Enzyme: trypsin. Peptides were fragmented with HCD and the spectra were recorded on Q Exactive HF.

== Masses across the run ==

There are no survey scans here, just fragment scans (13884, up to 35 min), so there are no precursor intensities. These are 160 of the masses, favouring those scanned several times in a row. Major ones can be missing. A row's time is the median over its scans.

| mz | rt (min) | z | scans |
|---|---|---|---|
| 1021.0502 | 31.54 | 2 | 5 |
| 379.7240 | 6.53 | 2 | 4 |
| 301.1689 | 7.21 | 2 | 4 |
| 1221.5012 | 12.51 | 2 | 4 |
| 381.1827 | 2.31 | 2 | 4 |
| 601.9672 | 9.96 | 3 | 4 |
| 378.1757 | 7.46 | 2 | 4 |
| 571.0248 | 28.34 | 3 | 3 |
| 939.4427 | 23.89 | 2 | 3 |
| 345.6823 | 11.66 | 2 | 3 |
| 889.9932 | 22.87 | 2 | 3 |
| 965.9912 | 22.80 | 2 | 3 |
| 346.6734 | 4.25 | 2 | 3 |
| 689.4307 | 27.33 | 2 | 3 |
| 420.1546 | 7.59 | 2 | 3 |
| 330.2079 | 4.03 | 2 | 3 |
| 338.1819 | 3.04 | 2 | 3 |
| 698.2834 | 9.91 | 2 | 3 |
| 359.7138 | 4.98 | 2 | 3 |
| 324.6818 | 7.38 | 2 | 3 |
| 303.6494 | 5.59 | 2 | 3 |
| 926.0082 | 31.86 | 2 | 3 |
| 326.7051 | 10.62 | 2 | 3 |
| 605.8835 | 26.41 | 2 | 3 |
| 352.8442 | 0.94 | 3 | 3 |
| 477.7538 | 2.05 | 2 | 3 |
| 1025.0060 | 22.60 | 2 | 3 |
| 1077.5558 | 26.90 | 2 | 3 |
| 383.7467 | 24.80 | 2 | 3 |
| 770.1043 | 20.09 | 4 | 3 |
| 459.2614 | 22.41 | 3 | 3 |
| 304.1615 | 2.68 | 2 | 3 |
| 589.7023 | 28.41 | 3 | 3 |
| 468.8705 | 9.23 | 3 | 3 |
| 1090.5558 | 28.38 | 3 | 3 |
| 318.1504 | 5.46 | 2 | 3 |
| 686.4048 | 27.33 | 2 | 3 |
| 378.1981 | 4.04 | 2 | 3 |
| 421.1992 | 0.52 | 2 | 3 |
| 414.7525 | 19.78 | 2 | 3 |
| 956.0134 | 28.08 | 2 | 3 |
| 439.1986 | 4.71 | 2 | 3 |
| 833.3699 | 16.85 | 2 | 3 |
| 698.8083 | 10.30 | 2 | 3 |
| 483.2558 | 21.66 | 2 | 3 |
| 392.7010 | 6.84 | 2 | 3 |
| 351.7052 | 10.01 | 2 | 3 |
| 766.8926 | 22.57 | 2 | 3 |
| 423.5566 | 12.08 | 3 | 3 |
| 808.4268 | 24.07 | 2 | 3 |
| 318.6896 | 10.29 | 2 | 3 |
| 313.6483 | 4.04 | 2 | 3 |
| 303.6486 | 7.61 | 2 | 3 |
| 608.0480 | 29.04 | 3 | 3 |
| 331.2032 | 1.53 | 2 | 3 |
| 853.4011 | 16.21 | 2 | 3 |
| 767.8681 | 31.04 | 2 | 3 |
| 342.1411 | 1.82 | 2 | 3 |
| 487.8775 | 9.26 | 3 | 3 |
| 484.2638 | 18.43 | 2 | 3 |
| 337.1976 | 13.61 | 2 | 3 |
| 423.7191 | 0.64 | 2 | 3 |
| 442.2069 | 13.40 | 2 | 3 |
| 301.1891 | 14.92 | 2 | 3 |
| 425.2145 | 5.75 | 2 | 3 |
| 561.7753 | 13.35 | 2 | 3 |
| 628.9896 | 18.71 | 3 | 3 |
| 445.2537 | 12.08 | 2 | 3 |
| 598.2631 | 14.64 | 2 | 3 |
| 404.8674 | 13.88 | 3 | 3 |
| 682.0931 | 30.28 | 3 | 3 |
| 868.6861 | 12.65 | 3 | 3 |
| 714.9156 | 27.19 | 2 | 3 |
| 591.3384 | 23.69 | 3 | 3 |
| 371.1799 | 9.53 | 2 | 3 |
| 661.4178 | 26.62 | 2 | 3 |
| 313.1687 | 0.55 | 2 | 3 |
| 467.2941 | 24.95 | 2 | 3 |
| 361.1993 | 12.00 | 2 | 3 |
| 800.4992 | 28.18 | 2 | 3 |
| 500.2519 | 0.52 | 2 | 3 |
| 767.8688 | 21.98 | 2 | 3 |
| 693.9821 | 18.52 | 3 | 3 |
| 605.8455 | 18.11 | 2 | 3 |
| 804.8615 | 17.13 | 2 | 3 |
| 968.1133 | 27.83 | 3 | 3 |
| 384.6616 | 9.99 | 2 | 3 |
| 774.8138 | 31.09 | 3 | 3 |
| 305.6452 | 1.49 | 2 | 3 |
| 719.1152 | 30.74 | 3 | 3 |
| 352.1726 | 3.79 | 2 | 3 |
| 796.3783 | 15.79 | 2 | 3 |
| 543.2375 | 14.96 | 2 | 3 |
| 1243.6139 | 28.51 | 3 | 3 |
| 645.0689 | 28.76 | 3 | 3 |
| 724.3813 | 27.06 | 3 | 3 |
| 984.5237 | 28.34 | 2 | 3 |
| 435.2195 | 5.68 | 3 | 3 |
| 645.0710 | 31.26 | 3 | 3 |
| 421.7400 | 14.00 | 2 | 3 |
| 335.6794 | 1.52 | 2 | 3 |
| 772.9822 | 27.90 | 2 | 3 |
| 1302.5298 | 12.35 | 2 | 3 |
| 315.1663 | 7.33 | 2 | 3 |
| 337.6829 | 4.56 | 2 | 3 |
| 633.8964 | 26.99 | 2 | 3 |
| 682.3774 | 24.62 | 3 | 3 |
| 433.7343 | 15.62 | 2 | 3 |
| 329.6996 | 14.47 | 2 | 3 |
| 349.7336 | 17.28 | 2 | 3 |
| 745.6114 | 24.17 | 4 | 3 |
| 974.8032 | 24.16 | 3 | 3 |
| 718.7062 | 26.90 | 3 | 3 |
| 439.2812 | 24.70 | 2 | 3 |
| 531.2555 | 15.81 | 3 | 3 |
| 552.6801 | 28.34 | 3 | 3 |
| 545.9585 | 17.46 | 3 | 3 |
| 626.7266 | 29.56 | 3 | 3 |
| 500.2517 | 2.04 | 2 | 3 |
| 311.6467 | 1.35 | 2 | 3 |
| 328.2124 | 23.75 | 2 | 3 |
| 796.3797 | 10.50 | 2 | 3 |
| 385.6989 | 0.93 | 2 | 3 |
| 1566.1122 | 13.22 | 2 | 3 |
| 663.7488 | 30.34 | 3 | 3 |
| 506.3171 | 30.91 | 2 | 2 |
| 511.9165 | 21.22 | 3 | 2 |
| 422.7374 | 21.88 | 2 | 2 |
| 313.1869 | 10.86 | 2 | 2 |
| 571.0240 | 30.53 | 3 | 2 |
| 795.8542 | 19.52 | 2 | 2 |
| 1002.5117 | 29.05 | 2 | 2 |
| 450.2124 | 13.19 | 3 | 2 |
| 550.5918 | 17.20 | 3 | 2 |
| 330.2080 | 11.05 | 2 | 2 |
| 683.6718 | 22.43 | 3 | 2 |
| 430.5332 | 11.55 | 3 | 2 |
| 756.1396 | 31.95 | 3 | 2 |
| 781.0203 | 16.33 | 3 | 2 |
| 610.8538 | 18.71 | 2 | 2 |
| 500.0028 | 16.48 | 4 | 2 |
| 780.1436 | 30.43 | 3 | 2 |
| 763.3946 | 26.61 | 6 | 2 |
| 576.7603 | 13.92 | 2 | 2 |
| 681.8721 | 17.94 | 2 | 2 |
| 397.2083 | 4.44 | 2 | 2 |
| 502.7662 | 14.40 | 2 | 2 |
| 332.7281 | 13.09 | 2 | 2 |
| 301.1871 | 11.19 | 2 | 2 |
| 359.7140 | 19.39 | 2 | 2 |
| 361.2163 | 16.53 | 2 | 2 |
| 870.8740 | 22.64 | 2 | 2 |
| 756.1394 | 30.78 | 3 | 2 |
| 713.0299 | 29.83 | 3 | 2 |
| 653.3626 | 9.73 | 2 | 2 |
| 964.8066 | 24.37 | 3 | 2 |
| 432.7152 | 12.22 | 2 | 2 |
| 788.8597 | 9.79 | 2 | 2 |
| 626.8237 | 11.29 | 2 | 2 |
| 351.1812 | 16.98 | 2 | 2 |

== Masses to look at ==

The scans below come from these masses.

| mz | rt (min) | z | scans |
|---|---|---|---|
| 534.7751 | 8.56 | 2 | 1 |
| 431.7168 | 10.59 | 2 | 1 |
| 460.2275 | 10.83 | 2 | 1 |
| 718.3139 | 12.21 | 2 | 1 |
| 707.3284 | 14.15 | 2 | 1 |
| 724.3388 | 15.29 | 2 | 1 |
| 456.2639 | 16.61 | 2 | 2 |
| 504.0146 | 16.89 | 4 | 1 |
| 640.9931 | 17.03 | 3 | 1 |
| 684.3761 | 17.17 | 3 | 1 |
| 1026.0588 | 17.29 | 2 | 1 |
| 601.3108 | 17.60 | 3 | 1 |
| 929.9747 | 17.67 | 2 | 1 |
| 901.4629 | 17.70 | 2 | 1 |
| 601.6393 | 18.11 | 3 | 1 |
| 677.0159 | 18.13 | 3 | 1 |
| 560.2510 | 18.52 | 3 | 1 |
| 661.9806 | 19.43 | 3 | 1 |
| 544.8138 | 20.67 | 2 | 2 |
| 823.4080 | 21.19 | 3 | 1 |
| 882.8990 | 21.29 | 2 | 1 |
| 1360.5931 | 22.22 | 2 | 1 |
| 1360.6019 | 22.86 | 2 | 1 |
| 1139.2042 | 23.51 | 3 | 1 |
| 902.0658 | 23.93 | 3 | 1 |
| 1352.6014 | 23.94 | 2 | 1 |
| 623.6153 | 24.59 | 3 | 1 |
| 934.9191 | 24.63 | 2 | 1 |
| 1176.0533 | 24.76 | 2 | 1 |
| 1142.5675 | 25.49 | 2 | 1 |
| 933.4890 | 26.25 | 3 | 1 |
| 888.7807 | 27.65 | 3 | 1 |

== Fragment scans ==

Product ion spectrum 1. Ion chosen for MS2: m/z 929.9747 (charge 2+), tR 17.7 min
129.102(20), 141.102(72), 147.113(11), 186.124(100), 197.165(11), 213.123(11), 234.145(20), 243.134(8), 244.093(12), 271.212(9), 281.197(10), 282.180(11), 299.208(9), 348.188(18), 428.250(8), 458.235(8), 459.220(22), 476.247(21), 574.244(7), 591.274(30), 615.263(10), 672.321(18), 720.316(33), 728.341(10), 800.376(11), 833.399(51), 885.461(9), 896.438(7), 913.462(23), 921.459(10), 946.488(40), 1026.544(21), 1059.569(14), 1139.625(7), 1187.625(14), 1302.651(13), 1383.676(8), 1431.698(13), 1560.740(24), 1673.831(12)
Top hit: (cam)-KLEEDQIILEDQNSK
Match probability: 90%
Ions assigned: 186.124 -> b1; 833.399 -> y7; 946.488 -> y8; 720.316 -> y6; 591.274 -> y5; 1560.740 -> y13; 913.462 -> b7; 459.220 -> y4-NH3; 476.247 -> y4; 1026.544 -> b8; 234.145 -> y2; 129.102 -> y1-H2O; 672.321 -> b5; 348.188 -> y3; 1059.569 -> y9; 1187.625 -> y10; 1431.698 -> y12; 1302.651 -> y11; 1673.831 -> y14; 244.093 -> internal DQ; 800.376 -> b6; 147.113 -> y1; 282.180 -> b2-NH3; 281.197 -> b2-H2O; 921.459 -> prec-NH3++; 299.208 -> b2; 271.212 -> a2; 458.235 -> y4-H2O; 243.134 -> internal LE; 428.250 -> b3; 1139.625 -> b9; 574.244 -> y5-NH3; 896.438 -> b7-NH3

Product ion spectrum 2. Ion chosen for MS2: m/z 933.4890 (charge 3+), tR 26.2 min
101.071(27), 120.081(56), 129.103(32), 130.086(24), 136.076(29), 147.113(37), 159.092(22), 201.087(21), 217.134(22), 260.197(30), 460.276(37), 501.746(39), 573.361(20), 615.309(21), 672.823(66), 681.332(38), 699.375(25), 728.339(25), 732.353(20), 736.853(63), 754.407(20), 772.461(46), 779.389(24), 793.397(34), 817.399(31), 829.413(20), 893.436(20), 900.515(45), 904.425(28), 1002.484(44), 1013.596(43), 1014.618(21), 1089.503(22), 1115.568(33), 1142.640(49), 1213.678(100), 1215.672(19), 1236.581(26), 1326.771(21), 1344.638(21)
Top hit: RKLEGDSTDLNDQIAELQAQIAELK
Match probability: 99%
Ions assigned: 1213.678 -> y11; 672.823 -> b12++; 736.853 -> b13++; 1142.640 -> y10; 772.461 -> y7; 900.515 -> y8; 1002.484 -> b9; 1013.596 -> y9; 501.746 -> b9++; 460.276 -> y4; 147.113 -> y1; 793.397 -> b14++; 1115.568 -> b10; 129.103 -> y1-H2O; 260.197 -> y2; 101.071 -> immonium Q; 728.339 -> b13-NH3++; 699.375 -> b6; 130.086 -> y1-NH3; 201.087 -> internal AE; 1344.638 -> b12; 615.309 -> b11++; 1326.771 -> y12; 573.361 -> y5; 893.436 -> b16++

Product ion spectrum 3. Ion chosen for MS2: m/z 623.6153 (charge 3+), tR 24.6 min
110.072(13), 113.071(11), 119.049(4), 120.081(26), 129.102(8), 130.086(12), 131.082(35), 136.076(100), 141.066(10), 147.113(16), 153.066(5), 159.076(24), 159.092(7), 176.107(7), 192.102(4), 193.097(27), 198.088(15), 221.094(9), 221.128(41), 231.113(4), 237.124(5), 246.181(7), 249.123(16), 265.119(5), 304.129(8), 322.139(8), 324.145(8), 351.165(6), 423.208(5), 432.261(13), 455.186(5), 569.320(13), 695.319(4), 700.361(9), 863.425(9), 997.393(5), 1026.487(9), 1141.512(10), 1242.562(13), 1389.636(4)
Top hit: ASGYTFTDYYMHWVK
Match probability: 99%
Ions assigned: 136.076 -> immonium Y; 221.128 -> internal TF-CO; 131.082 -> a2; 193.097 -> internal GY-CO; 120.081 -> immonium F; 159.076 -> b2; 249.123 -> internal TF; 147.113 -> y1; 198.088 -> b3-H2O; 432.261 -> y3; 1242.562 -> y9; 110.072 -> immonium H; 569.320 -> y4; 130.086 -> y1-NH3; 141.066 -> b2-H2O; 1141.512 -> y8; 221.094 -> internal GY; 700.361 -> y5; 863.425 -> y6; 1026.487 -> y7; 324.145 -> internal HW; 129.102 -> y1-H2O; 304.129 -> internal GYT-H2O; 322.139 -> internal GYT; 159.092 -> immonium W; 246.181 -> y2; 265.119 -> internal YT; 237.124 -> internal YT-CO; 455.186 -> internal MHW; 1389.636 -> y10; 231.113 -> internal TF-H2O; 695.319 -> y10++

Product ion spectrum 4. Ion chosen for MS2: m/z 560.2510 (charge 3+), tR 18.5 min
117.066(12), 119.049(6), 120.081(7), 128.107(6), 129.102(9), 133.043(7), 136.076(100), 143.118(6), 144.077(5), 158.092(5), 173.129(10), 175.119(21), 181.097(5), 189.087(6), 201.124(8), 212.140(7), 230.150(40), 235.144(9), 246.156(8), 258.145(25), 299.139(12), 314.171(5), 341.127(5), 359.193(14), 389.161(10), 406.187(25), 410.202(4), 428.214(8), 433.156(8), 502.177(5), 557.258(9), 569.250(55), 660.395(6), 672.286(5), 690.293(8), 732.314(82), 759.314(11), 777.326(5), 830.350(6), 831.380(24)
Top hit: (cam)-SLTSEDSAVYYC(cam)AR
Match probability: 70%
Alternatives: none of these, probability 30%
Ions assigned: 136.076 -> immonium Y; 732.314 -> y5; 569.250 -> y4; 230.150 -> a2; 406.187 -> y3; 258.145 -> b2; 831.380 -> y6; 175.119 -> y1; 359.193 -> b3; 117.066 -> a1; 759.314 -> b7-H2O; 389.161 -> y3-NH3; 557.258 -> b5-H2O; 428.214 -> b4-H2O; 433.156 -> internal TSED; 246.156 -> y2; 690.293 -> b6; 133.043 -> immonium C(cam); 189.087 -> internal TS; 830.350 -> b8-H2O; 672.286 -> b6-H2O; 158.092 -> y1-NH3; 777.326 -> b7

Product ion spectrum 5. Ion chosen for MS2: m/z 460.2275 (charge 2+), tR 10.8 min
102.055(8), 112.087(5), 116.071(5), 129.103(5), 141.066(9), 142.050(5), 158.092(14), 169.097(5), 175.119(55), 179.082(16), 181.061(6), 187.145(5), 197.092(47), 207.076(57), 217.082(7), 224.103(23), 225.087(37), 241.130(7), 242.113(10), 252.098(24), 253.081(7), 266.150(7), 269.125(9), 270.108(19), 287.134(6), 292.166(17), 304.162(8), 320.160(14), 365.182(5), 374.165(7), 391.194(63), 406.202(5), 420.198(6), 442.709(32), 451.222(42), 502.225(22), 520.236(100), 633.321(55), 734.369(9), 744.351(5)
Top hit: (cam)-QTLESER
Match probability: 90%
Ions assigned: 520.236 -> y4; 391.194 -> y3; 175.119 -> y1; 633.321 -> y5; 451.222 -> prec-H2O++; 502.225 -> y4-H2O; 270.108 -> b2-NH3; 158.092 -> a1; 734.369 -> y6; 269.125 -> b2-H2O; 102.055 -> immonium E; 304.162 -> y2; 217.082 -> internal ES; 374.165 -> y3-NH3; 287.134 -> b2; 112.087 -> immonium R-NH3

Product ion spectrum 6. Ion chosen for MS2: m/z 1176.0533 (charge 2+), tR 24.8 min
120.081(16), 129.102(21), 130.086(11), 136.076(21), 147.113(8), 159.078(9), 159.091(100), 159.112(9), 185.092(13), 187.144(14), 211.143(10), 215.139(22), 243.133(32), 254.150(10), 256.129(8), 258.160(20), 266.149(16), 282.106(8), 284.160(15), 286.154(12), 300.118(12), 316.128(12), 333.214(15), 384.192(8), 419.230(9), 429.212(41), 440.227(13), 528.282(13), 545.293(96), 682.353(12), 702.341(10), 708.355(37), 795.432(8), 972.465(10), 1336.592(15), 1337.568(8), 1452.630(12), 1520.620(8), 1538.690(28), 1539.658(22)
Top hit: LEWVATISDGGSYTYYPDSVK
Match probability: 99%
Ions assigned: 159.091 -> immonium W; 545.293 -> y5; 429.212 -> b3; 708.355 -> y6; 243.133 -> b2; 215.139 -> a2; 129.102 -> y1-H2O; 136.076 -> immonium Y; 258.160 -> internal WV-CO; 333.214 -> y3; 1336.592 -> y12; 528.282 -> b4; 286.154 -> internal WV; 300.118 -> internal PDS; 316.128 -> internal EW; 682.353 -> b6-H2O; 130.086 -> y1-NH3; 972.465 -> y8; 282.106 -> internal PDS-H2O; 147.113 -> y1; 795.432 -> b7-H2O

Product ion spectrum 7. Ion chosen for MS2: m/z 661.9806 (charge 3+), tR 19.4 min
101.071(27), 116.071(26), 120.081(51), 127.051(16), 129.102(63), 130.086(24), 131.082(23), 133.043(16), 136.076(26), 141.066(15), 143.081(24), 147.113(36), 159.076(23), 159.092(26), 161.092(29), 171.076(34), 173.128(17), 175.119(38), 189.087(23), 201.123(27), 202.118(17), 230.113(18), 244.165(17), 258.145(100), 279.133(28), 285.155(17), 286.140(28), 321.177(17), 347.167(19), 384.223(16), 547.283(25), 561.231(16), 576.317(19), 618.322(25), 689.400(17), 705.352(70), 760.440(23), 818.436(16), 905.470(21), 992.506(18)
Top hit: (cam)-DIQM(ox)TQTTSSLSASLGDR
Match probability: 55%
Alternatives: D(cam)IQM(ox)TQTTSSLSASLGDR, probability 15%; none of these, probability 30%
Ions assigned, taking the likeliest candidate: 258.145 -> a2; 705.352 -> y7; 175.119 -> y1; 286.140 -> b2; 101.071 -> immonium Q; 618.322 -> y6; 547.283 -> y5; 905.470 -> y9; 347.167 -> y3; 992.506 -> y10; 818.436 -> y8; 561.231 -> b4

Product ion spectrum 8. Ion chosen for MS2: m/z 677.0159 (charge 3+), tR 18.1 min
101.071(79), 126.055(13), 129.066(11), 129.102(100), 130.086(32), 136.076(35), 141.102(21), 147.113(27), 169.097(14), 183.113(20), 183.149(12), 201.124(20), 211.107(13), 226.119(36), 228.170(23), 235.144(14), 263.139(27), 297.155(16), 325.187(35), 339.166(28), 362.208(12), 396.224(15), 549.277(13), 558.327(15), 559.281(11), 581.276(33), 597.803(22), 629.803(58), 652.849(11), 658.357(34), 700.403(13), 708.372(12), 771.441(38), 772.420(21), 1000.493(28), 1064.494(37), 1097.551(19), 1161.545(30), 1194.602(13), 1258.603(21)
Top hit: APQVYVLPPPEEE(cam)M(ox)TKK
Match probability: 20%
Alternatives: APQVYVLPPPE(cam)EEM(ox)TKK, probability 20%; APQVYVLPPPEE(cam)EM(ox)TKK, probability 20%; APQVYVLPPPEEEM(ox)TK(cam)K, probability 10%; none of these, probability 30%
Ions assigned, taking the likeliest candidate: 129.102 -> y1-H2O; 101.071 -> immonium Q; 629.803 -> y10++; 771.441 -> b7; 1064.494 -> y8; 226.119 -> internal PQ; 136.076 -> immonium Y; 325.187 -> internal PQV; 658.357 -> b6; 581.276 -> y9++; 130.086 -> y1-NH3; 1161.545 -> y9; 1000.493 -> y8-CH4SO; 263.139 -> internal VY; 147.113 -> y1; 597.803 -> y10-CH4SO++; 1258.603 -> y10; 141.102 -> a2; 1097.551 -> y9-CH4SO; 297.155 -> b3; 396.224 -> b4; 169.097 -> b2; 235.144 -> internal VY-CO; 700.403 -> internal PQVYVL; 1194.602 -> y10-CH4SO; 549.277 -> y9-CH4SO++; 362.208 -> internal VYV

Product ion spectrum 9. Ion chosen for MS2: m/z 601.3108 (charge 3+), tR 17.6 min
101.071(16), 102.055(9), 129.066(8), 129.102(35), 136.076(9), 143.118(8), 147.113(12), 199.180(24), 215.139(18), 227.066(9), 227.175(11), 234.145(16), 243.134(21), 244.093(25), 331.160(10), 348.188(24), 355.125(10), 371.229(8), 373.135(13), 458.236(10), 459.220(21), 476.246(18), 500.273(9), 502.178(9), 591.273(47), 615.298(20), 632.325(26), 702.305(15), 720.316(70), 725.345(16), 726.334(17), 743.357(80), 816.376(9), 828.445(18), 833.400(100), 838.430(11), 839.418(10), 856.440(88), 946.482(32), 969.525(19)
Relative to scan 1, the neutral mass is about 57.02 Da lighter. Shared peaks include that scan's y1, y2, y3, y4, y5, y6, y7 and y8. Shifted by that mass: that scan's b3 to 371.229, b5 to 615.298, b6 to 743.357, b7 to 856.440, b8 to 969.525.
Top hit: KLEEDQIILEDQNSK
Match probability: 99%
Ions assigned: 833.400 -> y7; 856.440 -> b7; 743.357 -> b6; 720.316 -> y6; 591.273 -> y5; 129.102 -> y1-H2O; 946.482 -> y8; 244.093 -> internal DQ; 348.188 -> y3; 199.180 -> internal II-CO; 243.134 -> internal LE; 459.220 -> y4-NH3; 615.298 -> b5; 969.525 -> b8; 215.139 -> internal LE-CO; 828.445 -> a7; 476.246 -> y4; 726.334 -> b6-NH3; 234.145 -> y2; 725.345 -> b6-H2O; 101.071 -> immonium Q; 702.305 -> y6-H2O; 373.135 -> internal EDQ; 147.113 -> y1; 838.430 -> b7-H2O; 227.175 -> internal II; 458.236 -> y4-H2O; 839.418 -> b7-NH3; 355.125 -> internal EDQ-H2O; 331.160 -> y3-NH3; 816.376 -> y7-NH3; 500.273 -> b4; 102.055 -> immonium E; 502.178 -> internal EEDQ; 371.229 -> b3

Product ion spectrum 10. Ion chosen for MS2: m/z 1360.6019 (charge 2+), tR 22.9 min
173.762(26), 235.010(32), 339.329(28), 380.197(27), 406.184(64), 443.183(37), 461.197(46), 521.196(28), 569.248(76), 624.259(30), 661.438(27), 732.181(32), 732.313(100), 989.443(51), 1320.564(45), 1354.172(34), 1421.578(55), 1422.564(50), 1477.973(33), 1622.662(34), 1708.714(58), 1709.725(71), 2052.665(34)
Top hit: SSSTAYM(ox)QLNSLTSEDSAVYYC(cam)AR
Match probability: 90%
Ions assigned: 732.313 -> y5; 569.248 -> y4; 406.184 -> y3; 1421.578 -> y12; 989.443 -> y8; 1320.564 -> y11

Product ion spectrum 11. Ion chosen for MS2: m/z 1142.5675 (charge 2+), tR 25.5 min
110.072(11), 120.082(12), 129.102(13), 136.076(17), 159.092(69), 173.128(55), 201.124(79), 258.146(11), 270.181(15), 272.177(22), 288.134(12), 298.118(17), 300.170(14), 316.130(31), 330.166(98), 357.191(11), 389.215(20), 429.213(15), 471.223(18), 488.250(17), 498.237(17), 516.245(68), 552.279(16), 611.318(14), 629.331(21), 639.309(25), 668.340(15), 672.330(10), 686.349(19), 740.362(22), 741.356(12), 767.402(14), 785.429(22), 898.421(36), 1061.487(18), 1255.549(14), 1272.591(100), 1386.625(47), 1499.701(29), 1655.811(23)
Top hit: SLEWIGVINPNYGTTSYNQK
Match probability: 99%
Ions assigned: 1272.591 -> y11; 330.166 -> b3; 201.124 -> b2; 159.092 -> immonium W; 516.245 -> b4; 173.128 -> a2; 1386.625 -> y12; 898.421 -> y8; 316.130 -> internal EW; 1499.701 -> y13; 639.309 -> y5; 1655.811 -> y15; 785.429 -> b7; 272.177 -> internal WI-CO; 740.362 -> y6; 629.331 -> b5; 389.215 -> y3; 686.349 -> b6; 1061.487 -> y9; 488.250 -> a4; 136.076 -> immonium Y; 298.118 -> internal EW-H2O; 498.237 -> b4-H2O; 552.279 -> y4; 429.213 -> internal LEW; 668.340 -> b6-H2O; 270.181 -> internal IGV; 1255.549 -> y11-NH3; 300.170 -> internal WI; 767.402 -> b7-H2O; 611.318 -> b5-H2O; 129.102 -> y1-H2O; 288.134 -> internal EW-CO; 741.356 -> y13-H2O++; 258.146 -> y2-NH3; 357.191 -> internal WIG

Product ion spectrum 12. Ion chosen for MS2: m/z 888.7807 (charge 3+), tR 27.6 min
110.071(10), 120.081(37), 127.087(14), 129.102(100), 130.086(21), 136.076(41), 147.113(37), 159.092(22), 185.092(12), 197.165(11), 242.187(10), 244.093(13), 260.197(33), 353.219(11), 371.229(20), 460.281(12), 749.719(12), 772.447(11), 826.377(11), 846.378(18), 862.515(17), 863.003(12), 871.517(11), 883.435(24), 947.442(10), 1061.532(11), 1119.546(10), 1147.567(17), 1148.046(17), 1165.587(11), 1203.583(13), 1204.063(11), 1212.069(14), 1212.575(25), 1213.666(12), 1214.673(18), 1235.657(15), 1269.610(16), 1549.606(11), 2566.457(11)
Top hit: KLEGDSTDLNDQIAELQAQIAELK plus a sodium ion in place of a proton (+21.982 Da), site not determined
Match probability: 40%
Alternatives: none of these, probability 60%
Ions assigned: 129.102 -> y1-H2O; 147.113 -> y1; 260.197 -> y2; 1212.575 -> y22++ iso1; 130.086 -> y1-NH3; 371.229 -> b3; 846.378 -> b8; 1147.567 -> y21++; 1235.657 -> y11; 1212.069 -> y22++; 1203.583 -> y22-NH3++; 460.281 -> y4; 826.377 -> b15++; 1061.532 -> y19++; 772.447 -> y7; 353.219 -> b3-H2O; 242.187 -> b2

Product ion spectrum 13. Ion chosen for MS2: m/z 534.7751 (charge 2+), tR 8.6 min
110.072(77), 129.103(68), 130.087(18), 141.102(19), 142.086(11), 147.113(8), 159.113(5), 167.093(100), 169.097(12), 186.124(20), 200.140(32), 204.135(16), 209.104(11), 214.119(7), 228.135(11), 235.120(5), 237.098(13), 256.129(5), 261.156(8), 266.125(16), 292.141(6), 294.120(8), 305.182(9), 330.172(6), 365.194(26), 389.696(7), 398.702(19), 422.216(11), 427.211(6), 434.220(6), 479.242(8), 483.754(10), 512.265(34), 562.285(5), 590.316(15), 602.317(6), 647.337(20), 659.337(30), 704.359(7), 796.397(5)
Top hit: NLHNE(cam)ISGK
Match probability: 60%
Alternatives: NLH(cam)NEISGK, probability 10%; none of these, probability 30%
Ions assigned, taking the likeliest candidate: 110.072 -> immonium H; 129.103 -> y1-H2O; 200.140 -> a2; 365.194 -> b3; 186.124 -> y2-H2O; 130.087 -> y1-NH3; 204.135 -> y2; 590.316 -> y5; 228.135 -> b2; 479.242 -> b4; 147.113 -> y1; 389.696 -> b6++; 704.359 -> y6

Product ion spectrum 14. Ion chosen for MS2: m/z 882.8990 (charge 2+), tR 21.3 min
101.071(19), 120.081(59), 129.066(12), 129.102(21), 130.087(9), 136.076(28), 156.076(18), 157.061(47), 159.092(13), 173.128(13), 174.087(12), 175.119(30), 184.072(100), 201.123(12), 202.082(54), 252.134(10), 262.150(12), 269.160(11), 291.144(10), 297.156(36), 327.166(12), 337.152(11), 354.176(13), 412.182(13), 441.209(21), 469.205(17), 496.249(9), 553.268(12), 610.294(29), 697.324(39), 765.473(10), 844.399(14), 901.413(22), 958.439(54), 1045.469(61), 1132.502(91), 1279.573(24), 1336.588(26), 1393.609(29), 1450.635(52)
Top hit: GSIGGGFSSGGGFSGGSFSR
Match probability: 70%
Alternatives: GSGIGGFSSGGGFSGGSFSR, probability 25%
Ions assigned, taking the likeliest candidate: 184.072 -> internal SGG-H2O; 120.081 -> immonium F; 958.439 -> y10; 202.082 -> internal SGG; 1450.635 -> y16; 697.324 -> y7; 297.156 -> b4-H2O; 175.119 -> y1; 1393.609 -> y15; 610.294 -> y6; 1336.588 -> y14; 901.413 -> y9; 844.399 -> y8; 173.128 -> internal SI-CO; 354.176 -> b5-H2O; 262.150 -> y2; 201.123 -> internal SI; 553.268 -> y5; 496.249 -> y4

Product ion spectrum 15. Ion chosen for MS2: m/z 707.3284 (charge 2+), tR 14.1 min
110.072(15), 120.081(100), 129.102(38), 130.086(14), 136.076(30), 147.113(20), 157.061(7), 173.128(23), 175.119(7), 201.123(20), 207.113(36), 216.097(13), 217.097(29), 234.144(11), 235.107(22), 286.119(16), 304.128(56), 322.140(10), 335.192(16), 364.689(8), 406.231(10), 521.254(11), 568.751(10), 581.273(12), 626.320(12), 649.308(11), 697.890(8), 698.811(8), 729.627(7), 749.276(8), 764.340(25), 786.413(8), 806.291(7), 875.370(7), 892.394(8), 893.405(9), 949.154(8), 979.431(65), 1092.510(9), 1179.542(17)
Top hit: FSSLSQDQDATSK
Match probability: 99%
Ions assigned: 120.081 -> immonium F; 979.431 -> y9; 304.128 -> b3-H2O; 129.102 -> y1-H2O; 207.113 -> a2; 217.097 -> b2-H2O; 764.340 -> y7; 173.128 -> internal SL-CO; 235.107 -> b2; 147.113 -> y1; 201.123 -> internal SL; 1179.542 -> y11; 335.192 -> y3; 130.086 -> y1-NH3; 216.097 -> internal SQ; 581.273 -> y11-H2O++; 521.254 -> y5; 234.144 -> y2; 649.308 -> y6; 322.140 -> b3; 406.231 -> y4; 893.405 -> b8; 1092.510 -> y10; 892.394 -> y8; 698.811 -> prec-NH3++; 875.370 -> y8-NH3

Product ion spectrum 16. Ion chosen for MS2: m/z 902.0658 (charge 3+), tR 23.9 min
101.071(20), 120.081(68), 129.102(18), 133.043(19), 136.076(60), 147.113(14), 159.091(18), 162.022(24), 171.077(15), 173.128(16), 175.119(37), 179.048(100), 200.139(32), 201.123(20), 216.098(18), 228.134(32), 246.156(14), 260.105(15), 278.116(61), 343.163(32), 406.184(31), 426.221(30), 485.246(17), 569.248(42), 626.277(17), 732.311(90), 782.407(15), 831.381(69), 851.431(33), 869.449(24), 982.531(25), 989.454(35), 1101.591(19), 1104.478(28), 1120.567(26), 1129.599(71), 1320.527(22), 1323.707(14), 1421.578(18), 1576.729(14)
Compared with scan 10, this peptide measures about 16.01 Da lighter. The peaks in common include that scan's y3, y4, y5, y8 and y12.
Top hit: SSSTAYMQLNSLTSEDSAVYYC(cam)AR
Match probability: 90%
Ions assigned: 732.311 -> y5; 831.381 -> y6; 136.076 -> immonium Y; 569.248 -> y4; 175.119 -> y1; 989.454 -> y8; 406.184 -> y3; 1104.478 -> y9; 1320.527 -> y11; 101.071 -> immonium Q; 133.043 -> immonium C(cam); 1421.578 -> y12; 246.156 -> y2

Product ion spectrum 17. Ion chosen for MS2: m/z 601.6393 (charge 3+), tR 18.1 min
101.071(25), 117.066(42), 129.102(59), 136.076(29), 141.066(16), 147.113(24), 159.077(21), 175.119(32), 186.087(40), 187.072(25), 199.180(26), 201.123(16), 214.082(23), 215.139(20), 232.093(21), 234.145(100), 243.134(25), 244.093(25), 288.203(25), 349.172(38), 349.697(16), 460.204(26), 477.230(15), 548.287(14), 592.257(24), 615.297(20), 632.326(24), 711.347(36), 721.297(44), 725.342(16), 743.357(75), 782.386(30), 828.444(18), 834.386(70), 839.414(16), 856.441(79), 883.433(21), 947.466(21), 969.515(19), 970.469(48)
Against scan 9, the neutral mass is about 0.99 Da heavier. Shared peaks include scan 9's b5, b6, b7, y1 and y2. Moved by the same mass: scan 9's y3 to 349.172, y4 to 477.230, y5 to 592.257, y6 to 721.297, y7 to 834.386.
Top hit: KLEEDQIILEDQN(deam)SK
Match probability: 99%
Ions assigned: 234.145 -> y2; 856.441 -> b7; 743.357 -> b6; 834.386 -> y7; 129.102 -> y1-H2O; 721.297 -> y6; 349.172 -> y3; 460.204 -> y4-NH3; 244.093 -> internal DQ; 101.071 -> immonium Q; 243.134 -> internal LE; 592.257 -> y5; 147.113 -> y1; 947.466 -> y8; 615.297 -> b5; 215.139 -> internal LE-CO; 828.444 -> a7; 839.414 -> b7-NH3; 725.342 -> b6-H2O; 477.230 -> y4

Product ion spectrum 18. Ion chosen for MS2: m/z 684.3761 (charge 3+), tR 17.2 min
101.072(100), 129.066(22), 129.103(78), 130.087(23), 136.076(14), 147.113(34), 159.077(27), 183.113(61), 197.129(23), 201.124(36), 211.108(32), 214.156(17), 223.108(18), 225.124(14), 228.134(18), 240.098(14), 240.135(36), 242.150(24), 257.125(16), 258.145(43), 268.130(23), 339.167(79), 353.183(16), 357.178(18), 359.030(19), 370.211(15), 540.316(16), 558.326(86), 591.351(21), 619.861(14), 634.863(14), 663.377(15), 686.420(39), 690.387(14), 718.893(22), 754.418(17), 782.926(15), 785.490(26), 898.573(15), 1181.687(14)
Top hit: unassigned

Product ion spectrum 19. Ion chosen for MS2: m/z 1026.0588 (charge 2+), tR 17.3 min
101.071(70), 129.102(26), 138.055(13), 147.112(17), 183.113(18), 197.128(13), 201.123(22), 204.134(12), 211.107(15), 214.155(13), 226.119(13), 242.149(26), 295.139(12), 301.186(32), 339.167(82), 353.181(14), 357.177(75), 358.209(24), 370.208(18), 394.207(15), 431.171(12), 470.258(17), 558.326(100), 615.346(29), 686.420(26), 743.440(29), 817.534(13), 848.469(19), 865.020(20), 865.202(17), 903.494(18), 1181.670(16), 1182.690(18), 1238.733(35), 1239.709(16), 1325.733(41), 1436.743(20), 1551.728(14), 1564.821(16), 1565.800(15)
Top hit: EVQLQQSGPE(cam)LVKPGASVK
Match probability: 20%
Alternatives: EVQLQQSGPELVK(cam)PGASVK, probability 15%; none of these, probability 65%
Ions assigned, taking the likeliest candidate: 558.326 -> y6; 339.167 -> b3-H2O; 357.177 -> b3; 101.071 -> immonium Q; 1325.733 -> y13; 1238.733 -> y12; 129.102 -> y1-H2O; 242.149 -> internal QL; 686.420 -> y7; 201.123 -> a2; 903.494 -> y17-NH3++; 370.208 -> internal QLQ; 147.112 -> y1; 470.258 -> b4; 1181.670 -> y11; 1564.821 -> y15-NH3; 211.107 -> b2-H2O; 226.119 -> internal PGA; 214.155 -> internal QL-CO

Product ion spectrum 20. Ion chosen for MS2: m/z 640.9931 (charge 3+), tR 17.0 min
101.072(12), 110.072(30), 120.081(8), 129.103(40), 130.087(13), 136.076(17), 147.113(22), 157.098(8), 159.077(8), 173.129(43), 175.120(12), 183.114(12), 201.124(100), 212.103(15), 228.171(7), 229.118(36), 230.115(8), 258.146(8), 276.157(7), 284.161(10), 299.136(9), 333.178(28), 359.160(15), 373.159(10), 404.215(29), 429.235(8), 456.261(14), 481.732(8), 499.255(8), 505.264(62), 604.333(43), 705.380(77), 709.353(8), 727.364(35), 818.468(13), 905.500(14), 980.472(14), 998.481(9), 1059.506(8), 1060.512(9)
Top hit: GDIVMTQSPSSLTVTAGEK
Match probability: 99%
Ions assigned: 705.380 -> y7; 505.264 -> y5; 604.333 -> y6; 129.103 -> y1-H2O; 404.215 -> y4; 333.178 -> y3; 147.113 -> y1; 359.160 -> internal SPSS; 212.103 -> internal TAG-H2O; 905.500 -> y9; 818.468 -> y8; 130.087 -> y1-NH3; 101.072 -> immonium Q; 230.115 -> internal TAG; 258.146 -> a3; 276.157 -> y2

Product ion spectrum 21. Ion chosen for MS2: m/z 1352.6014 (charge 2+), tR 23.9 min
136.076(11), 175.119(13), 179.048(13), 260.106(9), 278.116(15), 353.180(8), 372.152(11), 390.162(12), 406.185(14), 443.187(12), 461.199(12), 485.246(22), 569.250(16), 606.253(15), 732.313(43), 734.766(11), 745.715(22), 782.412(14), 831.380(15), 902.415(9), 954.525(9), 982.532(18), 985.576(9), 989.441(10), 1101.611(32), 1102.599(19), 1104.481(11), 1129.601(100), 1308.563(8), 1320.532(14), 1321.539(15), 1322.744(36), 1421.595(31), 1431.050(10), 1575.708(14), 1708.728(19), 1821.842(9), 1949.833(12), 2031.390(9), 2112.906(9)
Top hit: PSSTAYM(ox)QLSSLTSEDSAVYYC(cam)AR via the M+1 peak
Match probability: 90%
Ions assigned: 732.313 -> y5; 1421.595 -> y12; 1708.728 -> y15; 569.250 -> y4; 1321.539 -> y11 iso1; 831.380 -> y6; 406.185 -> y3; 1320.532 -> y11; 175.119 -> y1; 1104.481 -> y9; 136.076 -> immonium Y; 989.441 -> y8; 902.415 -> y7; 1821.842 -> y16

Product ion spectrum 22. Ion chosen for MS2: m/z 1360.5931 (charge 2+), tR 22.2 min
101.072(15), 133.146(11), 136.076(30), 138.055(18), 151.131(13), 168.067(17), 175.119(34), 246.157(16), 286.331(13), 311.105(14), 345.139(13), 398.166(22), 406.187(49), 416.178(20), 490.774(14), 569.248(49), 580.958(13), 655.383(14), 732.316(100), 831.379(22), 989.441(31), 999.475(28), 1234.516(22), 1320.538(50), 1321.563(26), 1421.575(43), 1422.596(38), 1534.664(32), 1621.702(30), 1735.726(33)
The same precursor as scan 10. The peaks in common include that scan's y3, y4, y5, y8, y11 and y12.
Top hit: SSSTAYM(ox)QLNSLTSEDSAVYYC(cam)AR
Match probability: 99%
Ions assigned: 732.316 -> y5; 1320.538 -> y11; 406.187 -> y3; 569.248 -> y4; 1421.575 -> y12; 175.119 -> y1; 1735.726 -> y15; 1534.664 -> y13; 989.441 -> y8; 1621.702 -> y14; 136.076 -> immonium Y; 831.379 -> y6; 416.178 -> b5-H2O; 246.157 -> y2; 101.072 -> immonium Q; 311.105 -> internal YM(ox); 345.139 -> b4-H2O

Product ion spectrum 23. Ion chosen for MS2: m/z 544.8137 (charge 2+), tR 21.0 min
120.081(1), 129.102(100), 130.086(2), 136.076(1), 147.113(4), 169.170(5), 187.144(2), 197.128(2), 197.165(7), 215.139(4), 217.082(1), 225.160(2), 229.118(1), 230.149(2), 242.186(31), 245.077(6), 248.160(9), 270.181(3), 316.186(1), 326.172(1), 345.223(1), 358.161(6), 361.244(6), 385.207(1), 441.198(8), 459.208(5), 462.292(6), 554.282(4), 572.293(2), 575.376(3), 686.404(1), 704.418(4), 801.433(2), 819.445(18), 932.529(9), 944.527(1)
Top hit: (cam)-VLDELTLTK
Match probability: 85%
Alternatives: none of these, probability 15%
Ions assigned: 129.102 -> a1; 242.186 -> a2; 819.445 -> y7; 932.529 -> y8; 248.160 -> y2; 245.077 -> internal DE; 462.292 -> y4; 358.161 -> internal LDE; 361.244 -> y3; 459.208 -> internal DELT; 147.113 -> y1; 704.418 -> y6; 215.139 -> internal LT; 575.376 -> y5; 270.181 -> b2; 130.086 -> y1-NH3; 230.149 -> y2-H2O; 801.433 -> y7-H2O; 197.128 -> internal LT-H2O; 187.144 -> internal LT-CO; 217.082 -> internal DE-CO; 385.207 -> b3; 229.118 -> internal LD; 686.404 -> y6-H2O; 316.186 -> internal TLT

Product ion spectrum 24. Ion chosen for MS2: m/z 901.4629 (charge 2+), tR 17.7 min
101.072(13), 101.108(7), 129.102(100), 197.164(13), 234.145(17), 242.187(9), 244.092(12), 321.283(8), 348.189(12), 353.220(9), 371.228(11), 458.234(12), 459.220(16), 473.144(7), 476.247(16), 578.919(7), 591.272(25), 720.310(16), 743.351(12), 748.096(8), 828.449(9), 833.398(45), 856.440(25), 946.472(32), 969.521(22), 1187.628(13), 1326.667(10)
The same neutral mass as scan 9, in a different charge state and at about the same time. Recurring here: scan 9's b8, y2, y3, y4, y5, y6, y7 and y8.
Top hit: KLEEDQIILEDQNSK
Match probability: 99%
Ions assigned: 129.102 -> y1-H2O; 833.398 -> y7; 946.472 -> y8; 591.272 -> y5; 856.440 -> b7; 969.521 -> b8; 234.145 -> y2; 459.220 -> y4-NH3; 476.247 -> y4; 720.310 -> y6; 1187.628 -> y10; 101.072 -> immonium Q; 458.234 -> y4-H2O; 743.351 -> b6; 244.092 -> internal DQ; 348.189 -> y3; 371.228 -> b3; 1326.667 -> b11; 828.449 -> a7; 353.220 -> b3-H2O; 242.187 -> b2; 101.108 -> a1

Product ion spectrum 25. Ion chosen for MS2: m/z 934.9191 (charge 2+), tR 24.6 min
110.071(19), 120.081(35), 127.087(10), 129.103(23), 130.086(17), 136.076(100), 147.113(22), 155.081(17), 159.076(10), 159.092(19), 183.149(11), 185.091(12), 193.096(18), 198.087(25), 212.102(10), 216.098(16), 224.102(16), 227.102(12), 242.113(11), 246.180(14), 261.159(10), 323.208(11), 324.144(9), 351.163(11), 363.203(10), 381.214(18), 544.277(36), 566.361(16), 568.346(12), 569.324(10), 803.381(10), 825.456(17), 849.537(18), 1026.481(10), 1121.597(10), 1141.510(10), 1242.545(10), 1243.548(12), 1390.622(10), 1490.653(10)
Same neutral mass as scan 3, at another charge and at about the same time. The peaks in common include that scan's b2, y1, y2, y4, y7, y8 and y9.
Top hit: ASGYTFTDYYMHWVK
Match probability: 99%
Ions assigned: 136.076 -> immonium Y; 120.081 -> immonium F; 198.087 -> b3-H2O; 129.103 -> y1-H2O; 147.113 -> y1; 159.092 -> immonium W; 110.071 -> immonium H; 130.086 -> y1-NH3; 216.098 -> b3; 246.180 -> y2; 1243.548 -> y9 iso1; 1490.653 -> y11; 569.324 -> y4; 159.076 -> b2; 1026.481 -> y7; 1141.510 -> y8; 1242.545 -> y9; 324.144 -> internal HW

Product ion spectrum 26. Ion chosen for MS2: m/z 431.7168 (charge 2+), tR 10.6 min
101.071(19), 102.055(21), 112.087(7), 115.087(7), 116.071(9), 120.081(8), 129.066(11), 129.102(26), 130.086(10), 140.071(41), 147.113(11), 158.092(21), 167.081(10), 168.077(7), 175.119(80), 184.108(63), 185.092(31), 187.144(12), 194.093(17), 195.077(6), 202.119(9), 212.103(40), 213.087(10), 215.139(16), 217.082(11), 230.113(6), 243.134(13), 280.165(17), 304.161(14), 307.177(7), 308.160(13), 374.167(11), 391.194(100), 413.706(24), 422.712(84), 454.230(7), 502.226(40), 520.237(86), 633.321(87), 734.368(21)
Relative to scan 5, the neutral mass is about 57.02 Da lighter. The peaks in common include scan 5's y1, y2, y3, y4, y5 and y6. Shifted by that mass: that scan's b2 to 230.113.
Top hit: QTLESER
Match probability: 99%
Ions assigned: 391.194 -> y3; 633.321 -> y5; 520.237 -> y4; 422.712 -> prec-H2O++; 175.119 -> y1; 502.226 -> y4-H2O; 212.103 -> b2-H2O; 734.368 -> y6; 158.092 -> y1-NH3; 102.055 -> immonium E; 101.071 -> a1; 215.139 -> internal TL; 304.161 -> y2; 308.160 -> y5-H2O++; 243.134 -> internal LE; 187.144 -> internal TL-CO; 374.167 -> y3-NH3; 217.082 -> internal ES; 213.087 -> b2-NH3; 202.119 -> a2; 112.087 -> immonium R-NH3; 454.230 -> b4-H2O; 230.113 -> b2

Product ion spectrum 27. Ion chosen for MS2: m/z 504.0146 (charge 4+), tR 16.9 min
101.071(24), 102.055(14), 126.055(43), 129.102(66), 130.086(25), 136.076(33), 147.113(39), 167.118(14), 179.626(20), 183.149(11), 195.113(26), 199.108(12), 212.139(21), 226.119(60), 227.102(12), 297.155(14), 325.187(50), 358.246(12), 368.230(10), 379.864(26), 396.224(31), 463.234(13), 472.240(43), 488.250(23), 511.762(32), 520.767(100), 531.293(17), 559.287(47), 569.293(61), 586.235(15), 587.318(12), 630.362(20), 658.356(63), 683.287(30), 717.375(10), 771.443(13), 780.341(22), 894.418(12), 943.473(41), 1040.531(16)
Top hit: none found

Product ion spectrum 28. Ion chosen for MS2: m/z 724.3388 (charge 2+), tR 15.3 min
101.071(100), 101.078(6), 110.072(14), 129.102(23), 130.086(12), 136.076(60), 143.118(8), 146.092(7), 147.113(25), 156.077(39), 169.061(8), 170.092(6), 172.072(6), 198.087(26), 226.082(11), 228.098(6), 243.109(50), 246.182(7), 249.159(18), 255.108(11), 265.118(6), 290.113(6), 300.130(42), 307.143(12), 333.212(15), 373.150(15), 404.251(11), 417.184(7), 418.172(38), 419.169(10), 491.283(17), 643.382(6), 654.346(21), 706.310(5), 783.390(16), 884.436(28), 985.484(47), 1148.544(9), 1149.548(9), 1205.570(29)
Top hit: (cam)-ANGYTTEYSASVK
Match probability: 65%
Alternatives: none of these, probability 35%
Ions assigned: 101.071 -> a1; 136.076 -> immonium Y; 243.109 -> b2; 985.484 -> y9; 300.130 -> b3; 1205.570 -> y11; 884.436 -> y8; 147.113 -> y1; 129.102 -> y1-H2O; 654.346 -> y6; 491.283 -> y5; 783.390 -> y7; 333.212 -> y3; 130.086 -> y1-NH3; 404.251 -> y4; 226.082 -> b2-NH3; 1149.548 -> y10 iso1; 1148.544 -> y10; 246.182 -> y2; 172.072 -> internal NG; 265.118 -> internal YT

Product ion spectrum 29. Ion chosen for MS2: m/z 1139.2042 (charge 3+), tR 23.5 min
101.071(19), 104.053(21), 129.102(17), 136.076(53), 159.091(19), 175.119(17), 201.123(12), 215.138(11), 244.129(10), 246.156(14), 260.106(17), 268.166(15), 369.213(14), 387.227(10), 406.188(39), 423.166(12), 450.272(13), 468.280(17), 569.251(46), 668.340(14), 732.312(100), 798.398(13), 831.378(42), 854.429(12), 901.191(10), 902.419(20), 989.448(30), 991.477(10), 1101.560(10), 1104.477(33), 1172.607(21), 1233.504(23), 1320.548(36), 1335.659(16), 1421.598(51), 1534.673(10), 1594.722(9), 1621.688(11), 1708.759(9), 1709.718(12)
Top hit: ATLTVDKPSSTAYMQLSSLTSEDSAVYYC(cam)AR
Match probability: 99%
Ions assigned: 732.312 -> y5; 136.076 -> immonium Y; 1421.598 -> y12; 569.251 -> y4; 831.378 -> y6; 406.188 -> y3; 1320.548 -> y11; 1104.477 -> y9; 989.448 -> y8; 1233.504 -> y10; 1172.607 -> b12; 104.053 -> immonium M; 902.419 -> y7; 101.071 -> immonium Q; 468.280 -> b5-H2O; 175.119 -> y1; 260.106 -> internal MQ; 1335.659 -> b13; 268.166 -> b3-H2O; 246.156 -> y2; 668.340 -> b13++; 369.213 -> b4-H2O; 423.166 -> internal YMQ; 854.429 -> b16++; 201.123 -> internal TV; 215.138 -> internal TL; 1621.688 -> y14; 244.129 -> internal DK; 1534.673 -> y13; 1101.560 -> b11; 387.227 -> b4; 1708.759 -> y15

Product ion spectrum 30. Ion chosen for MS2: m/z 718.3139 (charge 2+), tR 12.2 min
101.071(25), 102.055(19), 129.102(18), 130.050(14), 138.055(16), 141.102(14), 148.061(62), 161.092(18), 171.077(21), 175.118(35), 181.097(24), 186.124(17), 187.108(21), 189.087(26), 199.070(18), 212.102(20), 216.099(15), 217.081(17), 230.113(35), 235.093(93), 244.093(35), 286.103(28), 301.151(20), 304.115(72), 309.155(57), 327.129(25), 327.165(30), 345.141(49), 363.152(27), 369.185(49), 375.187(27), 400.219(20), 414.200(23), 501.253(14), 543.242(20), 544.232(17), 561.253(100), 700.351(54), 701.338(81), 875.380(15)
Top hit: TSDVNETQPTQSE
Match probability: 99%
Ions assigned: 561.253 -> y5; 235.093 -> y2; 304.115 -> b3; 148.061 -> y1; 309.155 -> internal TQP-H2O; 345.141 -> y3-H2O; 244.093 -> internal NE; 230.113 -> internal TQ; 327.165 -> internal TQP; 286.103 -> b3-H2O; 363.152 -> y3; 189.087 -> b2; 101.071 -> immonium Q; 414.200 -> internal PTQS; 171.077 -> b2-H2O; 212.102 -> internal TQ-H2O; 543.242 -> y5-H2O; 102.055 -> immonium E; 161.092 -> a2; 217.081 -> y2-H2O; 216.099 -> internal QS; 875.380 -> b8; 130.050 -> y1-H2O

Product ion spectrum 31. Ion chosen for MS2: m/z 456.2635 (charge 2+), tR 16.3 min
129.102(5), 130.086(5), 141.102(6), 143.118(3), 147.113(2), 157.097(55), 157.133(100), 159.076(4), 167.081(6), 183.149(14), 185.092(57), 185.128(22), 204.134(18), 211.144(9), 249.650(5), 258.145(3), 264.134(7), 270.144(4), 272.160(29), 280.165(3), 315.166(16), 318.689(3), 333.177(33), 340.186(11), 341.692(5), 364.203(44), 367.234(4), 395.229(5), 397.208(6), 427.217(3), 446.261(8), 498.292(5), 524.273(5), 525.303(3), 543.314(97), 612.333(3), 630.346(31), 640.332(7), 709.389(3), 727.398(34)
Top hit: ALPSPIE(cam)K
Match probability: 75%
Alternatives: none of these, probability 25%
Ions assigned: 157.133 -> a2; 543.314 -> y4; 185.092 -> internal PS; 157.097 -> internal PS-CO; 364.203 -> y6++; 727.398 -> y6; 333.177 -> y2; 630.346 -> y5; 272.160 -> y4++; 185.128 -> b2; 315.166 -> y2-H2O; 183.149 -> internal LP-CO; 211.144 -> internal LP; 446.261 -> y3; 167.081 -> internal PS-H2O; 397.208 -> internal PIE(cam); 395.229 -> internal LPSP; 130.086 -> y1-NH3; 129.102 -> y1-H2O; 612.333 -> y5-H2O; 709.389 -> y6-H2O; 525.303 -> y4-H2O; 147.113 -> y1

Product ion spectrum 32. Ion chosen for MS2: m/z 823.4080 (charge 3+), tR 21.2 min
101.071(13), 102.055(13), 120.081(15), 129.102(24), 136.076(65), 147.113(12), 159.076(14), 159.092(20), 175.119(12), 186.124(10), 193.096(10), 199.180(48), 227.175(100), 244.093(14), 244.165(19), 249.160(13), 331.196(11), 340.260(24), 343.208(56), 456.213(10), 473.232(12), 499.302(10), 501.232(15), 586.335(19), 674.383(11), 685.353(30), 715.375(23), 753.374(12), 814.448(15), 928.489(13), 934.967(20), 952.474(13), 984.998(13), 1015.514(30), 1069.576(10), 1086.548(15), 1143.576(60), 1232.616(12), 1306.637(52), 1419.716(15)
Top hit: ASENVVTYVSWYQQKPEQSPK
Match probability: 99%
Ions assigned: 136.076 -> immonium Y; 685.353 -> y6; 129.102 -> y1-H2O; 934.967 -> y15++; 159.092 -> immonium W; 244.165 -> y2; 501.232 -> b5; 159.076 -> b2; 102.055 -> immonium E; 101.071 -> immonium Q; 147.113 -> y1; 753.374 -> y12++; 473.232 -> a5; 1232.616 -> y10; 331.196 -> y3; 1069.576 -> y9

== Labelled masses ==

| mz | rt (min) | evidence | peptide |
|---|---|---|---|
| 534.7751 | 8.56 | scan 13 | NLHNE(cam)ISGK (uncertain) |
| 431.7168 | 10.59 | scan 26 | QTLESER |
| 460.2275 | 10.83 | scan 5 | (cam)-QTLESER |
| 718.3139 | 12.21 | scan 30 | TSDVNETQPTQSE |
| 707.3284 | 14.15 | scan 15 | FSSLSQDQDATSK |
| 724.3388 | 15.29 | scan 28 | (cam)-ANGYTTEYSASVK (uncertain) |
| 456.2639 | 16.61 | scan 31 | ALPSPIE(cam)K (uncertain) |
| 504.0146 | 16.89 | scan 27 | unknown |
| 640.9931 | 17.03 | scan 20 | GDIVMTQSPSSLTVTAGEK |
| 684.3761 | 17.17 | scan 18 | unknown |
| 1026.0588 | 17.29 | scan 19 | EVQLQQSGPE(cam)LVKPGASVK (only a guess) |
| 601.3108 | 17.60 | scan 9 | KLEEDQIILEDQNSK |
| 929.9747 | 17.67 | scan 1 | (cam)-KLEEDQIILEDQNSK |
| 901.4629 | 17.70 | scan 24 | KLEEDQIILEDQNSK |
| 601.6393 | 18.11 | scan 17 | KLEEDQIILEDQN(deam)SK |
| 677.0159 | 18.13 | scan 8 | APQVYVLPPPEEE(cam)M(ox)TKK (only a guess) |
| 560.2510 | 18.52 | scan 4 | (cam)-SLTSEDSAVYYC(cam)AR (uncertain) |
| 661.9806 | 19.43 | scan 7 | (cam)-DIQM(ox)TQTTSSLSASLGDR (uncertain) |
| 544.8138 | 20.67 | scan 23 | (cam)-VLDELTLTK |
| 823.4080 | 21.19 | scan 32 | ASENVVTYVSWYQQKPEQSPK |
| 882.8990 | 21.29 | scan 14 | GSIGGGFSSGGGFSGGSFSR (uncertain) |
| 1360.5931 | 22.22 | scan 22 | SSSTAYM(ox)QLNSLTSEDSAVYYC(cam)AR |
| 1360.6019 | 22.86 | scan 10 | SSSTAYM(ox)QLNSLTSEDSAVYYC(cam)AR |
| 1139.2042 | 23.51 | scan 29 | ATLTVDKPSSTAYMQLSSLTSEDSAVYYC(cam)AR |
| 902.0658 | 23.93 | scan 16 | SSSTAYMQLNSLTSEDSAVYYC(cam)AR |
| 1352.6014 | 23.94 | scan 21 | PSSTAYM(ox)QLSSLTSEDSAVYYC(cam)AR via the M+1 peak |
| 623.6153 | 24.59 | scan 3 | ASGYTFTDYYMHWVK |
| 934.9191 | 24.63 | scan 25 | ASGYTFTDYYMHWVK |
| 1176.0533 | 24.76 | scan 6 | LEWVATISDGGSYTYYPDSVK |
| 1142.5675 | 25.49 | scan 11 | SLEWIGVINPNYGTTSYNQK |
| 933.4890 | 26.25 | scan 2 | RKLEGDSTDLNDQIAELQAQIAELK |
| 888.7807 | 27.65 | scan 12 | KLEGDSTDLNDQIAELQAQIAELK with a sodium ion in place of a proton (+21.982 Da) (unlocalised) (only a guess) |